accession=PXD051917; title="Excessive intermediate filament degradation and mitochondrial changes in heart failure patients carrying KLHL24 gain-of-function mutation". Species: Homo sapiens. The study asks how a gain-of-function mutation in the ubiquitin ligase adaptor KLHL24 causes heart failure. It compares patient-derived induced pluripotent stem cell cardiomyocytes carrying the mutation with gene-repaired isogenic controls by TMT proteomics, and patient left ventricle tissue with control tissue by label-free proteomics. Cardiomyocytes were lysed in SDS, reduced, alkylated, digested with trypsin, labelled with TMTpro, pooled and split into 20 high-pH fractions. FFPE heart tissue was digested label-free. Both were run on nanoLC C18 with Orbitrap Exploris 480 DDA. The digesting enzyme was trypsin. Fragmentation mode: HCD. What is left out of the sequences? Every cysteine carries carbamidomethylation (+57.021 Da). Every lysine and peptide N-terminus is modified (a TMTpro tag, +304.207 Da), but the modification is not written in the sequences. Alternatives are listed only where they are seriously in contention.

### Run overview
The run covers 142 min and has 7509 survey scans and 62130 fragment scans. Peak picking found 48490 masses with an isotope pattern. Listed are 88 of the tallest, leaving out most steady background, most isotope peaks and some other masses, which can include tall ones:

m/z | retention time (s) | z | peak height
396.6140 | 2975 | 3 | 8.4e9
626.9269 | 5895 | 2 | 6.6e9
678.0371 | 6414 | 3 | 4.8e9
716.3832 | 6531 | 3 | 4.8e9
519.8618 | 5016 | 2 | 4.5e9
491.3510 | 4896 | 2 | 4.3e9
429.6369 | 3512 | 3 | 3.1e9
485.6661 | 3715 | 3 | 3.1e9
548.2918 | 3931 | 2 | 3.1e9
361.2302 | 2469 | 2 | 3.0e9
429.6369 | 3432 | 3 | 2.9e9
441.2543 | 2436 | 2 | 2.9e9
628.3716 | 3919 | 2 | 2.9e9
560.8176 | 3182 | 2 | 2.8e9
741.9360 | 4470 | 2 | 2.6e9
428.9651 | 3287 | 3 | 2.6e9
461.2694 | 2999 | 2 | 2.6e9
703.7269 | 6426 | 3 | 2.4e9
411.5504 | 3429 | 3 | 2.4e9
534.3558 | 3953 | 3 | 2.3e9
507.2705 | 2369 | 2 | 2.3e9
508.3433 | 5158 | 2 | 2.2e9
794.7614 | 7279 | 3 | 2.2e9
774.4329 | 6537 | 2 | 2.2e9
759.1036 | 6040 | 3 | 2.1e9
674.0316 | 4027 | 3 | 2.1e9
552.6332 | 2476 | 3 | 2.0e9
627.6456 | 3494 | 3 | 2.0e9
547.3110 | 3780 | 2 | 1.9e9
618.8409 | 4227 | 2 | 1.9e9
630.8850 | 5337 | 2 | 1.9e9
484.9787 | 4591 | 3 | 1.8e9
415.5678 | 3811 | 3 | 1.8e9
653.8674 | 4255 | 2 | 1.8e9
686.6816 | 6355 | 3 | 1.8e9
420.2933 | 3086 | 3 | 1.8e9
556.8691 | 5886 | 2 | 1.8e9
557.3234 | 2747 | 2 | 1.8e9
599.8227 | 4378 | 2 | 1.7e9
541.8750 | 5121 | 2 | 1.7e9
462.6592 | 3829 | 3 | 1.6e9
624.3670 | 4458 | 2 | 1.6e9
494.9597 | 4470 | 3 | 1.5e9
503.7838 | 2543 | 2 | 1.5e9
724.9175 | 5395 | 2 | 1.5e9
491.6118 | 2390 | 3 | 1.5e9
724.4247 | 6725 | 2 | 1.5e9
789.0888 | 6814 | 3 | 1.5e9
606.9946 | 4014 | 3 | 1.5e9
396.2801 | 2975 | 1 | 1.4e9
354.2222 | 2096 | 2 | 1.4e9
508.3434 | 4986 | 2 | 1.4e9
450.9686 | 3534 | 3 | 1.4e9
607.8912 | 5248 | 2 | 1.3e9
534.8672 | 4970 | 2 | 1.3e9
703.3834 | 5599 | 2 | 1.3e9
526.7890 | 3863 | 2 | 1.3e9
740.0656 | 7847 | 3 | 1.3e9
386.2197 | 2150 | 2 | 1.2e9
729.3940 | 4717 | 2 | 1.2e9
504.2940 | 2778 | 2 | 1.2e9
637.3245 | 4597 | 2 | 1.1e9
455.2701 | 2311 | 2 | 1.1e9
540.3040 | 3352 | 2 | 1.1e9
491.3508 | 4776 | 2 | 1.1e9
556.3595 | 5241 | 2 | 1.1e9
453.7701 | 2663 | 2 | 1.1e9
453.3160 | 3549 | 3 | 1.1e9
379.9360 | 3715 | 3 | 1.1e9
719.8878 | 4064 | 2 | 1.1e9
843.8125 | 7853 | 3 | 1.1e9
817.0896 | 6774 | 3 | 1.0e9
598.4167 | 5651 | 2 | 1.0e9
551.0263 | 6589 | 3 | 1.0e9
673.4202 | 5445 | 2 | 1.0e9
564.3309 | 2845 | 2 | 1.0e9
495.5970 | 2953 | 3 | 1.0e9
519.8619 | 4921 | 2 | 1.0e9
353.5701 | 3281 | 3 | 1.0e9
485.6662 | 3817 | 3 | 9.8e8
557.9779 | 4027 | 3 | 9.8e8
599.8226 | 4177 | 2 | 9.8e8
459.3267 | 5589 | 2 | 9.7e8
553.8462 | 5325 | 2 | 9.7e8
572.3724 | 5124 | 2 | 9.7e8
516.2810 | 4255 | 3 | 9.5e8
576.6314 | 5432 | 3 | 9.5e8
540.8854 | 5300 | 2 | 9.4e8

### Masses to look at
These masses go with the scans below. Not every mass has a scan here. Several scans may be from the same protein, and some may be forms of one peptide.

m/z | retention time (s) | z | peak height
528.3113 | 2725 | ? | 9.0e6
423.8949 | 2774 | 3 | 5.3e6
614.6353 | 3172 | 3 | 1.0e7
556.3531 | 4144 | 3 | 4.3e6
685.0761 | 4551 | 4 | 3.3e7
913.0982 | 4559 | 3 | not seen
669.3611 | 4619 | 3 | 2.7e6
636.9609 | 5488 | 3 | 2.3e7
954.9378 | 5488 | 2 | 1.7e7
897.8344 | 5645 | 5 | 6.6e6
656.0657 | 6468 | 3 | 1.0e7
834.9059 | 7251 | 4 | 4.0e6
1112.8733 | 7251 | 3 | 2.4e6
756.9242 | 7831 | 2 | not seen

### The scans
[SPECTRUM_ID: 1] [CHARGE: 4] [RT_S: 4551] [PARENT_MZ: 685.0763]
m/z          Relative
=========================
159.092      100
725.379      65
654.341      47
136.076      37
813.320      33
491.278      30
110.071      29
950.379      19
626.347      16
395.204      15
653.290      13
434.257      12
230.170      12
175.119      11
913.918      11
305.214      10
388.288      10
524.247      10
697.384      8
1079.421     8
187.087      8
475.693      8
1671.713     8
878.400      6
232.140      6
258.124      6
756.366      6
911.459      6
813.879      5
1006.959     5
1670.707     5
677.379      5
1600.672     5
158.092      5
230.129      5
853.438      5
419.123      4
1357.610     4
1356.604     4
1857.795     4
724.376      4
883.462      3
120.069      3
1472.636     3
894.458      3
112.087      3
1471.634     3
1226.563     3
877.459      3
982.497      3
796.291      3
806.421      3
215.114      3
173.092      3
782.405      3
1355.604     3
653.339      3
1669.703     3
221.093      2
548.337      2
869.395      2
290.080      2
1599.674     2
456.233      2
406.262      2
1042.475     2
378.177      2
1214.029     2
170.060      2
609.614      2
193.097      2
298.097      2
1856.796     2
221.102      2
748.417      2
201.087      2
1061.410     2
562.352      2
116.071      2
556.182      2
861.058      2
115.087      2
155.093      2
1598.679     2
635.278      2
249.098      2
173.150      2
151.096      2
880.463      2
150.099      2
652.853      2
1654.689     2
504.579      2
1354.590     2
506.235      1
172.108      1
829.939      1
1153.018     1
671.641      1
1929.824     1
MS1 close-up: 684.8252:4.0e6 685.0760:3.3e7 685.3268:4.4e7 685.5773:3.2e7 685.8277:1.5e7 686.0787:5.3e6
Peak annotations: 175.119: y1, 232.140: y2, 395.204: y3, 524.247: y4, 653.290: y5, 813.320: y6, 950.379: y7, 475.693: y7++, 1079.421: y8, 756.366: y9++, 504.579: y9+++, 813.879: y10++, 878.400: y11++, 913.918: y12++, 609.614: y12+++, 1006.959: y13++, 671.641: y13+++, 1042.475: y14++, 434.257: b1, 491.278: b2, 654.341: b3, 725.379: b4, 911.459: b5, 982.497: b6, 1226.563: b8, 829.939: b9++, 894.458: b10++, 158.092: y1-NH3, 215.114: y2-NH3, 378.177: y3-NH3, 506.235: y4-H2O, 635.278: y5-H2O, 796.291: y6-NH3, 1061.410: y8-H2O, 869.395: y11-H2O++, 406.262: a1, 626.347: a3, 697.384: a4, 883.462: a5, 173.092: int. AE-CO, 193.097: int. GY-CO, 201.087: int. AE, 221.093: int. GY, 230.129: int. AW-CO, 258.124: int. AW, 290.080: int. CE, 298.097: int. HC, 419.123: int. CEE, 548.337: int. DK, 556.182: int. EHCE, 562.352: int. KE, 677.379: int. EDK, 748.417: int. AEDK, 806.421: int. EDKE, 110.071: H immonium, 112.087: R-NH3 immonium, 136.076: Y immonium, 159.092: W immonium, 305.214: cleaved tag
Candidate sequences:
* EGYAWAEDKEHCEEYGR | 0.99

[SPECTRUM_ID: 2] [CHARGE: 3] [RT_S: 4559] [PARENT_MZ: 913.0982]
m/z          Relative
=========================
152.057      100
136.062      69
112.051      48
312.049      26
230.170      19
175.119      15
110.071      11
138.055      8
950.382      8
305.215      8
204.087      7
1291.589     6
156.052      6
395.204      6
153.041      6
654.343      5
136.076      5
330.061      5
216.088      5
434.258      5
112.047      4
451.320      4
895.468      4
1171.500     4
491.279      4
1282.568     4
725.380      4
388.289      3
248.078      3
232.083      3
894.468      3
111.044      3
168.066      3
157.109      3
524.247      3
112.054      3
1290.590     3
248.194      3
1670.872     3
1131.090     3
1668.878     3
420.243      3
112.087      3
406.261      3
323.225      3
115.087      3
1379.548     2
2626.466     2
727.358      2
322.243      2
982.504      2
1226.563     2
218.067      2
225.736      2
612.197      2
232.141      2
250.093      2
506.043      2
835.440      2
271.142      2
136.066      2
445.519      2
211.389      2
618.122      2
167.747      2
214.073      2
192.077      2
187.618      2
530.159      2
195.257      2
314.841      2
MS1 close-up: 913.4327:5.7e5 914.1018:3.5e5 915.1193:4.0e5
The same neutral mass as scan 1, at another charge and at about the same time. Shared peaks include scan 1's b6, b8, b10++, y1, y2, y3, y4 and y7.
Peak annotations: 175.119: y1, 232.141: y2, 395.204: y3, 524.247: y4, 950.382: y7, 434.258: b1, 491.279: b2, 654.343: b3, 725.380: b4, 982.504: b6, 1226.563: b8, 894.468: b10++, 157.109: y1-H2O, 406.261: a1, 110.071: H immonium, 112.087: R-NH3 immonium, 136.076: Y immonium, 305.215: cleaved tag
Candidate sequences:
* EGYAWAEDKEHCEEYGR | 0.99

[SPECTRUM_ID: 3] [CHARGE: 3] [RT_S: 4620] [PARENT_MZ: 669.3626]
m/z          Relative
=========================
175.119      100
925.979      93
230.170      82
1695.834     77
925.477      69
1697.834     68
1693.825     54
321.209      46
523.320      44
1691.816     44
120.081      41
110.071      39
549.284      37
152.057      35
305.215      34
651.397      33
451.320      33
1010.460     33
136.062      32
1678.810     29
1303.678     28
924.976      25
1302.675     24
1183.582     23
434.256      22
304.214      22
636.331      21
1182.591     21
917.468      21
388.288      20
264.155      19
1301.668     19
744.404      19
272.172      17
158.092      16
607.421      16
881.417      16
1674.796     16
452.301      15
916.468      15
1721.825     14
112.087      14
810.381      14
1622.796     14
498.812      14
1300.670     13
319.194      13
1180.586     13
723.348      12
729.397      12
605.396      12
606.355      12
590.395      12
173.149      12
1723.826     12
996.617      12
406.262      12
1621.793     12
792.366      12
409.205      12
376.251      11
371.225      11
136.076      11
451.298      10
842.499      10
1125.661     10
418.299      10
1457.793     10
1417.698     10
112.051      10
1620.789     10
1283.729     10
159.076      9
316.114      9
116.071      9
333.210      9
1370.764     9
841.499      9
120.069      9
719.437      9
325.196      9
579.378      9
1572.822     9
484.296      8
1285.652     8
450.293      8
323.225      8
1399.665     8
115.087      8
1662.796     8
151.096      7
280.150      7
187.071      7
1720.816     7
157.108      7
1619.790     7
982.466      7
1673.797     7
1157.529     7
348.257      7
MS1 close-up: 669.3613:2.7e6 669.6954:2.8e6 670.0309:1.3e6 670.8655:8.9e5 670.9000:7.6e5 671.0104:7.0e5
Peak annotations: 175.119: y1, 607.421: y2, 304.214: y2++, 996.617: y5, 498.812: y5++, 1125.661: y6, 1283.729: y8, 1370.764: y9, 1457.793: y10, 729.397: y10++, 1572.822: y11, 434.256: b1, 549.284: b2, 723.348: b4, 810.381: b5, 881.417: b6, 1010.460: b7, 1157.529: b8, 1399.665: b10, 157.108: y1-H2O, 158.092: y1-NH3, 590.395: y2-NH3, 719.437: y3-NH3, 792.366: b5-H2O, 406.262: a1, 982.466: a7, 112.087: R-NH3 immonium, 120.081: F immonium, 305.215: cleaved tag
Candidate sequences:
* EDSSSAEFLEKR | 0.99

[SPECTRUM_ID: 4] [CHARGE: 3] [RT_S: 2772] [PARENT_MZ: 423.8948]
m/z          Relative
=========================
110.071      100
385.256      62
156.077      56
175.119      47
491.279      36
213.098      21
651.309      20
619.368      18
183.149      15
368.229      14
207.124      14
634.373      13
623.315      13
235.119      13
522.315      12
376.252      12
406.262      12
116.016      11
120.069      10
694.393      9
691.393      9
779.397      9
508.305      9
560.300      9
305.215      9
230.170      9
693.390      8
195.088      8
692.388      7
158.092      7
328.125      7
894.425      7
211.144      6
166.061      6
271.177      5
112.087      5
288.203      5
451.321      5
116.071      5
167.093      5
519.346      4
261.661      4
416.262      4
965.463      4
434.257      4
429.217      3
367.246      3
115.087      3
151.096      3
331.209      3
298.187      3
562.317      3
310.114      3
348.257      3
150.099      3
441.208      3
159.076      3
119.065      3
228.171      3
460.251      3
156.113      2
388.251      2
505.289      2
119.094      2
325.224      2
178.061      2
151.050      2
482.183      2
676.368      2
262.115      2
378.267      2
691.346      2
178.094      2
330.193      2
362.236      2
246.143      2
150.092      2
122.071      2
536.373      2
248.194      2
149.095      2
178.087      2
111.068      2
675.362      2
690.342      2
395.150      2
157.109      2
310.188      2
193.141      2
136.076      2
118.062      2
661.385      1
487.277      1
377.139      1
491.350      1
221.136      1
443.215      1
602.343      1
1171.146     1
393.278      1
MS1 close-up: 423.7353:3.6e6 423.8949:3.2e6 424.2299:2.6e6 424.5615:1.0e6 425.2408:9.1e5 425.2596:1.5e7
Peak annotations: 175.119: y1, 288.203: y2, 385.256: y3, 522.315: y4, 261.661: y4++, 619.368: y5, 310.188: y5++, 779.397: y6, 894.425: y7, 376.252: b1, 491.279: b2, 651.309: b3, 443.215: b5++, 157.109: y1-H2O, 158.092: y1-NH3, 271.177: y2-NH3, 367.246: y3-H2O, 368.229: y3-NH3, 505.289: y4-NH3, 602.343: y5-NH3, 348.257: a1, 623.315: a3, 183.149: int. PI-CO, 207.124: int. PH-CO, 211.144: int. PI, 235.119: int. PH, 395.150: int. CPH, 110.071: H immonium, 112.087: R-NH3 immonium, 305.215: cleaved tag
Candidate sequences:
* ADCPHPIR | 0.99

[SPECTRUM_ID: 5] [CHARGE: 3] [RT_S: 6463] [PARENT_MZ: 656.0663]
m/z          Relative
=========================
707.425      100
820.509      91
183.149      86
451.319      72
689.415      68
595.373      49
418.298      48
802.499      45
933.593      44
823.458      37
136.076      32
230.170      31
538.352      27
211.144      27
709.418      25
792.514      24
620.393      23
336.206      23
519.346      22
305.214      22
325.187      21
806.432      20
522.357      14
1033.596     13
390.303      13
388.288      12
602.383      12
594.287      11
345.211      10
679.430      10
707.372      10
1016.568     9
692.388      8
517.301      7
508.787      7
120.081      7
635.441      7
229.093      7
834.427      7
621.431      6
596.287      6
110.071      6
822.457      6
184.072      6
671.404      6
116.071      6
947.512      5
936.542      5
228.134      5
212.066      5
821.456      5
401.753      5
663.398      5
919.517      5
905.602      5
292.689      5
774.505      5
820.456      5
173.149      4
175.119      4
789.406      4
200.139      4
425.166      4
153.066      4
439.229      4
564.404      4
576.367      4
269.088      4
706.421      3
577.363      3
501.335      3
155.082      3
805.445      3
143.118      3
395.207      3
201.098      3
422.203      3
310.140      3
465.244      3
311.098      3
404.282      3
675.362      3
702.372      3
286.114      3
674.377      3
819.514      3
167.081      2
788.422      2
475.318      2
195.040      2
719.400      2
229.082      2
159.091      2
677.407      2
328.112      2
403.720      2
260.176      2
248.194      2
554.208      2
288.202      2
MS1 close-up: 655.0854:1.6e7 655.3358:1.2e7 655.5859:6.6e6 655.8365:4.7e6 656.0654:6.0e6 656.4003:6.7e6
Peak annotations: 451.319: y1, 538.352: y2, 595.373: y3, 709.418: y4, 823.458: y5, 936.542: y6, 1033.596: y7, 517.301: y7++, 418.298: b1, 519.346: b2, 620.393: b3, 707.425: b4, 820.509: b5, 933.593: b6, 577.363: y3-H2O, 692.388: y4-NH3, 805.445: y5-H2O, 806.432: y5-NH3, 403.720: y5-NH3++, 919.517: y6-NH3, 1016.568: y7-NH3, 508.787: y7-NH3++, 501.335: b2-H2O, 602.383: b3-H2O, 689.415: b4-H2O, 802.499: b5-H2O, 390.303: a1, 679.430: a4, 792.514: a5, 905.602: a6, 183.149: int. LP-CO, 200.139: int. IN-CO, 201.098: int. NN-CO, 211.144: int. LP, 228.134: int. IN, 229.093: int. NN, 286.114: int. NNG, 325.187: int. PIN, 439.229: int. PINN, 305.214: cleaved tag
Candidate sequences:
* ITTSLLPINNGSK | 0.99

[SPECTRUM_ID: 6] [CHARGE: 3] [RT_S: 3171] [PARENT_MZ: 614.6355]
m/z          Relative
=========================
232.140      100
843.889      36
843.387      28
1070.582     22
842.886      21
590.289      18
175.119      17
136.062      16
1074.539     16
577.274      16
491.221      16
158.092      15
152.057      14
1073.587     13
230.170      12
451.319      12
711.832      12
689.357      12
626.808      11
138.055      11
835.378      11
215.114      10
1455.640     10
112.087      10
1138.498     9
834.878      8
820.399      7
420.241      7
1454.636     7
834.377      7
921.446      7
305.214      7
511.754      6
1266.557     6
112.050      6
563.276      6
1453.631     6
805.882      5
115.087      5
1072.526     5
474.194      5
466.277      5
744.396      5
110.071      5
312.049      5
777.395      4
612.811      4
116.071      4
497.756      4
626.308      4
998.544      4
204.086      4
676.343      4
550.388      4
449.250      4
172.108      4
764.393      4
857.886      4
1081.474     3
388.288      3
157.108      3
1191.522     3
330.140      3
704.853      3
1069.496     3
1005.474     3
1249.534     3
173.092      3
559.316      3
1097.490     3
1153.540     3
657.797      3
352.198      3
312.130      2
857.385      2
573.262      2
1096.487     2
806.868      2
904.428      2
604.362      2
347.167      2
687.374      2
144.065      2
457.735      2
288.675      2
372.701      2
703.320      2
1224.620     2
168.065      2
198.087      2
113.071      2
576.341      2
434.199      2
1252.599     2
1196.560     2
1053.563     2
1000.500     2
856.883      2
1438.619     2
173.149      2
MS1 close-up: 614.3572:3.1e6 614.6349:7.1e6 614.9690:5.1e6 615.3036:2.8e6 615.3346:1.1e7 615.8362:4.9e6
Peak annotations: 175.119: y1, 232.140: y2, 347.167: y3, 434.199: y4, 491.221: y5, 590.289: y6, 689.357: y7, 820.399: y8, 1081.474: y10, 1138.498: y11, 1266.557: y12, 711.832: y13++, 420.241: b1, 576.341: b2, 288.675: b2++, 921.446: b5, 511.754: b6++, 1153.540: b7, 577.274: b7++, 1252.599: b8, 626.808: b8++, 676.343: b9++, 704.853: b10++, 805.882: b12++, 157.108: y1-H2O, 158.092: y1-NH3, 215.114: y2-NH3, 330.140: y3-NH3, 474.194: y5-NH3, 573.262: y6-NH3, 1249.534: y12-NH3, 703.320: y13-NH3++, 559.316: b2-NH3, 687.374: b3-NH3, 744.396: b4-NH3, 372.701: b4-NH3++, 904.428: b5-NH3, 1005.474: b6-NH3, 1224.620: a8, 112.087: R-NH3 immonium, 305.214: cleaved tag
Candidate sequences:
* DRQGCTMVVGSDGR | 0.99
Looks chimeric with: AVECPPPR [z=2] - 466.277: y4, 604.362: b3, 626.308: y5, 764.393: b4

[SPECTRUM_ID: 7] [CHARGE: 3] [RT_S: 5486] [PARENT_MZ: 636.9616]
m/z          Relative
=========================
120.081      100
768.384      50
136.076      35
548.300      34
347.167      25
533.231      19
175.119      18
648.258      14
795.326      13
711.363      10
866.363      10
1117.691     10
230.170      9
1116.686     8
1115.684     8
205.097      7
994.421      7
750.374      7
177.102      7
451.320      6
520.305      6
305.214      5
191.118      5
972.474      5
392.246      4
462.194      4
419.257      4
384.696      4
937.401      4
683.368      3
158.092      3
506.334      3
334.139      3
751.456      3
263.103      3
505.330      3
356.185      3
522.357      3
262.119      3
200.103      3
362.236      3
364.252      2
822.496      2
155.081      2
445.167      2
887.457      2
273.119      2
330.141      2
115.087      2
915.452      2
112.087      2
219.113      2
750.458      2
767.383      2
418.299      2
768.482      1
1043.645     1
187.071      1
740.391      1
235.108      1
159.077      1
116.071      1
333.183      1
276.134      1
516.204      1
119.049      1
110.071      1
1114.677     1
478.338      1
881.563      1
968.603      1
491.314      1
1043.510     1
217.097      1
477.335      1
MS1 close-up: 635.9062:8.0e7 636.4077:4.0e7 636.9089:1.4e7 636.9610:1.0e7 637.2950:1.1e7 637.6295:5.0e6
Peak annotations: 175.119: y1, 347.167: y3, 462.194: y4, 533.231: y5, 648.258: y6, 795.326: y7, 866.363: y8, 937.401: y9, 994.421: y10, 362.236: b1, 419.257: b2, 548.300: b3, 711.363: b4, 768.384: b5, 915.452: b6, 972.474: b7, 1043.510: b8, 158.092: y1-NH3, 273.119: y2-NH3, 330.141: y3-NH3, 445.167: y4-NH3, 516.204: y5-NH3, 750.374: b5-H2O, 520.305: a3, 683.368: a4, 740.391: a5, 887.457: a6, 159.077: int. GE-CO, 177.102: int. GF-CO, 187.071: int. GE, 191.118: int. AF-CO, 200.103: int. GAA, 205.097: int. GF, 219.113: int. AF, 235.108: int. FD-CO, 262.119: int. GFG, 263.103: int. FD, 276.134: int. FGA, 334.139: int. AFD, 112.087: R-NH3 immonium, 120.081: F immonium, 136.076: Y immonium, 305.214: cleaved tag
Candidate sequences:
* GGEYGFGAAFDADGDR | 0.99

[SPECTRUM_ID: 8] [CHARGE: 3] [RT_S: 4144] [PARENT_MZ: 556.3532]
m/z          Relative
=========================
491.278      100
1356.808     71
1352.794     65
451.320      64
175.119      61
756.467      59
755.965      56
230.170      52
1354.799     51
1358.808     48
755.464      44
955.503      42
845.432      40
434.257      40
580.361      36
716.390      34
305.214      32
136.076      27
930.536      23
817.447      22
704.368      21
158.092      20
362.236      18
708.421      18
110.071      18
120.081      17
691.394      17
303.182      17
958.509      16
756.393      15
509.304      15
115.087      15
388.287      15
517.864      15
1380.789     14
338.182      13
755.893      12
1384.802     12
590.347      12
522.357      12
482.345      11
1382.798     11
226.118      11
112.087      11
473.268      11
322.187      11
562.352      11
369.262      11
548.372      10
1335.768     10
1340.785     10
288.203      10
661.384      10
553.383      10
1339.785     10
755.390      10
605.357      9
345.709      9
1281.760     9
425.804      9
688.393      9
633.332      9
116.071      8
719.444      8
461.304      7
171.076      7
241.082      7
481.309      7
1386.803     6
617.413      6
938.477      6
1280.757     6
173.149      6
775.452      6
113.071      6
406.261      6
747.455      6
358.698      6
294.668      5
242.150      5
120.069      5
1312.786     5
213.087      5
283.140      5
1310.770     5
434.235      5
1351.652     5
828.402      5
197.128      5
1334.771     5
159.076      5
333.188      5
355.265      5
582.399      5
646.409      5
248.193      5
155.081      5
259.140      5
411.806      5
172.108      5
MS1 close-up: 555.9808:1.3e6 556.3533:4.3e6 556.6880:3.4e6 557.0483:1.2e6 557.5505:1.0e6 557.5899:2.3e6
Peak annotations: 175.119: y1, 333.188: y3, 434.235: y4, 633.332: y6, 704.368: y7, 817.447: y8, 930.536: y9, 369.262: b1++, 425.804: b2++, 482.345: b3++, 517.864: b4++, 553.383: b5++, 617.413: b6++, 158.092: y1-NH3, 259.140: y2-NH3, 112.087: R-NH3 immonium, 305.214: cleaved tag
Candidate sequences:
* KLIAAQTGTR | 0.90

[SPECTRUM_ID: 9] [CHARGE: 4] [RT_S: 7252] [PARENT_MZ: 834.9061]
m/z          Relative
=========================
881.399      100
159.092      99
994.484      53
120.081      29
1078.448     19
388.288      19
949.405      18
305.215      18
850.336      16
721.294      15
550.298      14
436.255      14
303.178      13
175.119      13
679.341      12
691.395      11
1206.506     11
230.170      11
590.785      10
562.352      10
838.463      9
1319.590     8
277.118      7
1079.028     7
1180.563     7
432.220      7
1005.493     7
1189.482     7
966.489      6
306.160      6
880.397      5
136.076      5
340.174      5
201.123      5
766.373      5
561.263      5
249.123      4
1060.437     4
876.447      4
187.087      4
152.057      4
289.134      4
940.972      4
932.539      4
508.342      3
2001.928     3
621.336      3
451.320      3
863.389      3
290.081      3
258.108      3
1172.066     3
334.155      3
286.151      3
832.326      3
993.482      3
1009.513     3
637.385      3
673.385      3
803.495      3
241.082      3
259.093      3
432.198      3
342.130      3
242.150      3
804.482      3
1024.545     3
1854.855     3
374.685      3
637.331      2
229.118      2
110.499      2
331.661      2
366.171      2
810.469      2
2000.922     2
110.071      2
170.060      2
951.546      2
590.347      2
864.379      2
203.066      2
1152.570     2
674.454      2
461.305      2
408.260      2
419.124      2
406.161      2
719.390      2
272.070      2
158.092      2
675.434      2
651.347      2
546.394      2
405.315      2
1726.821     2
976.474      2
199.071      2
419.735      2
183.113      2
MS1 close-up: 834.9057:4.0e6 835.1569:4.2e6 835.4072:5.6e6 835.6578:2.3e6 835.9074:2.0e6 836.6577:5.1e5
Peak annotations: 175.119: y1, 303.178: y2, 432.220: y3, 561.263: y4, 721.294: y5, 850.336: y6, 949.405: y7, 1078.448: y8, 1206.506: y9, 1319.590: y10, 876.447: y11++, 940.972: y12++, 1005.493: y13++, 1079.028: y14++, 1172.066: y15++, 436.255: b1, 550.298: b2, 679.341: b3, 766.373: b4, 881.399: b5, 994.484: b6, 1180.563: b7, 1009.513: b11++, 158.092: y1-NH3, 286.151: y2-NH3, 832.326: y6-H2O, 1060.437: y8-H2O, 1189.482: y9-NH3, 863.389: b5-H2O, 864.379: b5-NH3, 976.474: b6-H2O, 408.260: a1, 651.347: a3, 966.489: a6, 1152.570: a7, 201.123: int. DI-CO, 203.066: int. SD, 229.118: int. DI, 241.082: int. EE-H2O, 242.150: int. LQ, 249.123: int. FE-CO, 258.108: int. QE, 259.093: int. EE, 272.070: int. EC-H2O, 277.118: int. FE, 290.081: int. EC, 306.160: int. WF-CO, 334.155: int. WF, 406.161: int. FEE, 419.124: int. ECE, 546.394: int. KL, 562.352: int. EK, 673.385: int. EEK-H2O, 674.454: int. KLQ, 675.434: int. EKL, 691.395: int. EEK, 803.495: int. EKLQ, 804.482: int. EEKL, 838.463: int. FEEK, 120.081: F immonium, 159.092: W immonium, 305.215: cleaved tag
Candidate sequences:
* MNESDIWFEEKLQEVECEEQR | 0.99

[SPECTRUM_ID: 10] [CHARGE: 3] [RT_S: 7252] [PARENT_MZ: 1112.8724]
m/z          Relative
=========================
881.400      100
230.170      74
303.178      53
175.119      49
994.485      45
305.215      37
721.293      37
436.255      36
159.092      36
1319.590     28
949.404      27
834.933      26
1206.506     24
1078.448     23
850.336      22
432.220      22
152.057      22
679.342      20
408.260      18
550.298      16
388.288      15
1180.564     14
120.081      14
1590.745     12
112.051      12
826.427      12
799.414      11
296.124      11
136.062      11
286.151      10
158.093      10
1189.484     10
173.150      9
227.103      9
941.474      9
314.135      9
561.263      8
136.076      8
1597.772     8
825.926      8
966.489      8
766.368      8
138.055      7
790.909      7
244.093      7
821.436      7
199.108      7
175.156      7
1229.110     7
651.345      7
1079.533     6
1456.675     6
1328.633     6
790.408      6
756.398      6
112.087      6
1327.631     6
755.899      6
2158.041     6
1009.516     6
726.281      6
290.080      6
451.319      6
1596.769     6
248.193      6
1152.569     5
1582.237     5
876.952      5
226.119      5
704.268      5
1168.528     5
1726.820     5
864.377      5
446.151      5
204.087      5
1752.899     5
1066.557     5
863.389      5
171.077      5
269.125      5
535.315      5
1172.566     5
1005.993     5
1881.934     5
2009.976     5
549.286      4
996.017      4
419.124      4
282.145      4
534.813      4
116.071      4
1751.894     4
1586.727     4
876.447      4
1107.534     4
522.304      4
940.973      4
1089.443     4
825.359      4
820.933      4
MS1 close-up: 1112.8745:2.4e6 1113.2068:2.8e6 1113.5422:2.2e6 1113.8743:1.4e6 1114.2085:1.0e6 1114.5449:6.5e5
Same neutral mass as scan 9, at another charge and at about the same time. The peaks in common include that scan's y5, y6, y7, y8, y9, y10, y11++ and y12++.
Peak annotations: 175.119: y1, 303.178: y2, 432.220: y3, 561.263: y4, 721.293: y5, 850.336: y6, 949.404: y7, 1078.448: y8, 1206.506: y9, 1319.590: y10, 1751.894: y11, 876.447: y11++, 940.973: y12++, 2009.976: y13, 436.255: b1, 550.298: b2, 679.342: b3, 766.368: b4, 881.400: b5, 994.485: b6, 1180.564: b7, 1327.631: b8, 1456.675: b9, 1009.516: b11++, 158.093: y1-NH3, 286.151: y2-NH3, 704.268: y5-NH3, 1189.484: y9-NH3, 863.389: b5-H2O, 864.377: b5-NH3, 408.260: a1, 522.304: a2, 651.345: a3, 966.489: a6, 1152.569: a7, 244.093: int. NE, 290.080: int. EC, 419.124: int. ECE, 446.151: int. NESD, 112.087: R-NH3 immonium, 120.081: F immonium, 159.092: W immonium, 305.215: cleaved tag, 876.952: y11++ 13C, 941.474: y12++ 13C, 1328.633: b8 13C, 1752.899: y11 13C
Candidate sequences:
* MNESDIWFEEKLQEVECEEQR | 0.99

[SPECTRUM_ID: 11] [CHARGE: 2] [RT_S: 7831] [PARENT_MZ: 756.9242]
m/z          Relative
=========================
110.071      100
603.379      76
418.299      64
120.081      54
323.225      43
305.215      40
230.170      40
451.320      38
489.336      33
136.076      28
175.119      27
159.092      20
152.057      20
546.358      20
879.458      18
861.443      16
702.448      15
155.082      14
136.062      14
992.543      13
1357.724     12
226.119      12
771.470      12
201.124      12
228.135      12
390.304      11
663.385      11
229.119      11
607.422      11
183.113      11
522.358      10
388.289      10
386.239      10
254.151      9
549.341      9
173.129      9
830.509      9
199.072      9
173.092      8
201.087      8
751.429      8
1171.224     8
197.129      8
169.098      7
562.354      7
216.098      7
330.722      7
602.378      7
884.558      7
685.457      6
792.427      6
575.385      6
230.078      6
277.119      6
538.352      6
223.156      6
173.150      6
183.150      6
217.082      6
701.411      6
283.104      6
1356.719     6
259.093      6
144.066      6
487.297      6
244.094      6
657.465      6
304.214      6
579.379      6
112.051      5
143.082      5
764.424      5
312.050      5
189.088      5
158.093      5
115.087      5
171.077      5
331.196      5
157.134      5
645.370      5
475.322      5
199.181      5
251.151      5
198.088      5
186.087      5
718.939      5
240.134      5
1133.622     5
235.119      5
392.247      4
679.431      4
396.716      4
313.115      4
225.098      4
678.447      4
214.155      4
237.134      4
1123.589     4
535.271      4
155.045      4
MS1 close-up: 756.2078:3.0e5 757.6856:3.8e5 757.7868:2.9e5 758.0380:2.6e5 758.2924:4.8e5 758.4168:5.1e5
Peak annotations: no assignments
Candidate sequences: none found

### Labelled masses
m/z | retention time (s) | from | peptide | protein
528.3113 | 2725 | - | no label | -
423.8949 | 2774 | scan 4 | ADCPHPIR | TRAPPC11
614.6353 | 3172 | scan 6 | DRQGCTMVVGSDGR | PGM5
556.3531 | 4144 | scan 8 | KLIAAQTGTR | UBL5
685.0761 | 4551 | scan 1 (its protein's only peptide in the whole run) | EGYAWAEDKEHCEEYGR | RTCB (rests on one peptide)
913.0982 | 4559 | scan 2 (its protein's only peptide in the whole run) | EGYAWAEDKEHCEEYGR | RTCB (rests on one peptide)
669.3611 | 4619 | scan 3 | EDSSSAEFLEKR | SNX1
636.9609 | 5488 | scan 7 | GGEYGFGAAFDADGDR | PGM5
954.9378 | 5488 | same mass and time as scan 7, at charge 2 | GGEYGFGAAFDADGDR | PGM5
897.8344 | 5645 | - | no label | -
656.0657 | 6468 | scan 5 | ITTSLLPINNGSK | SNX1
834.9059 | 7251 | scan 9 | MNESDIWFEEKLQEVECEEQR | SNX1
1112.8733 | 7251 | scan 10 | MNESDIWFEEKLQEVECEEQR | SNX1
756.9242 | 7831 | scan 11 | no label | -

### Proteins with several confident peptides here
- Scans 3, 5, 9 and 10: 3 peptides of Sorting nexin-1 (SNX1, Q13596). These scans cover residues 61-73, 227-238 and 302-322 of its 522 residues.
- Scans 6 and 7: 2 peptides of Phosphoglucomutase-like protein 5 (PGM5, Q15124). These scans cover residues 56-69 and 283-298 of its 567 residues.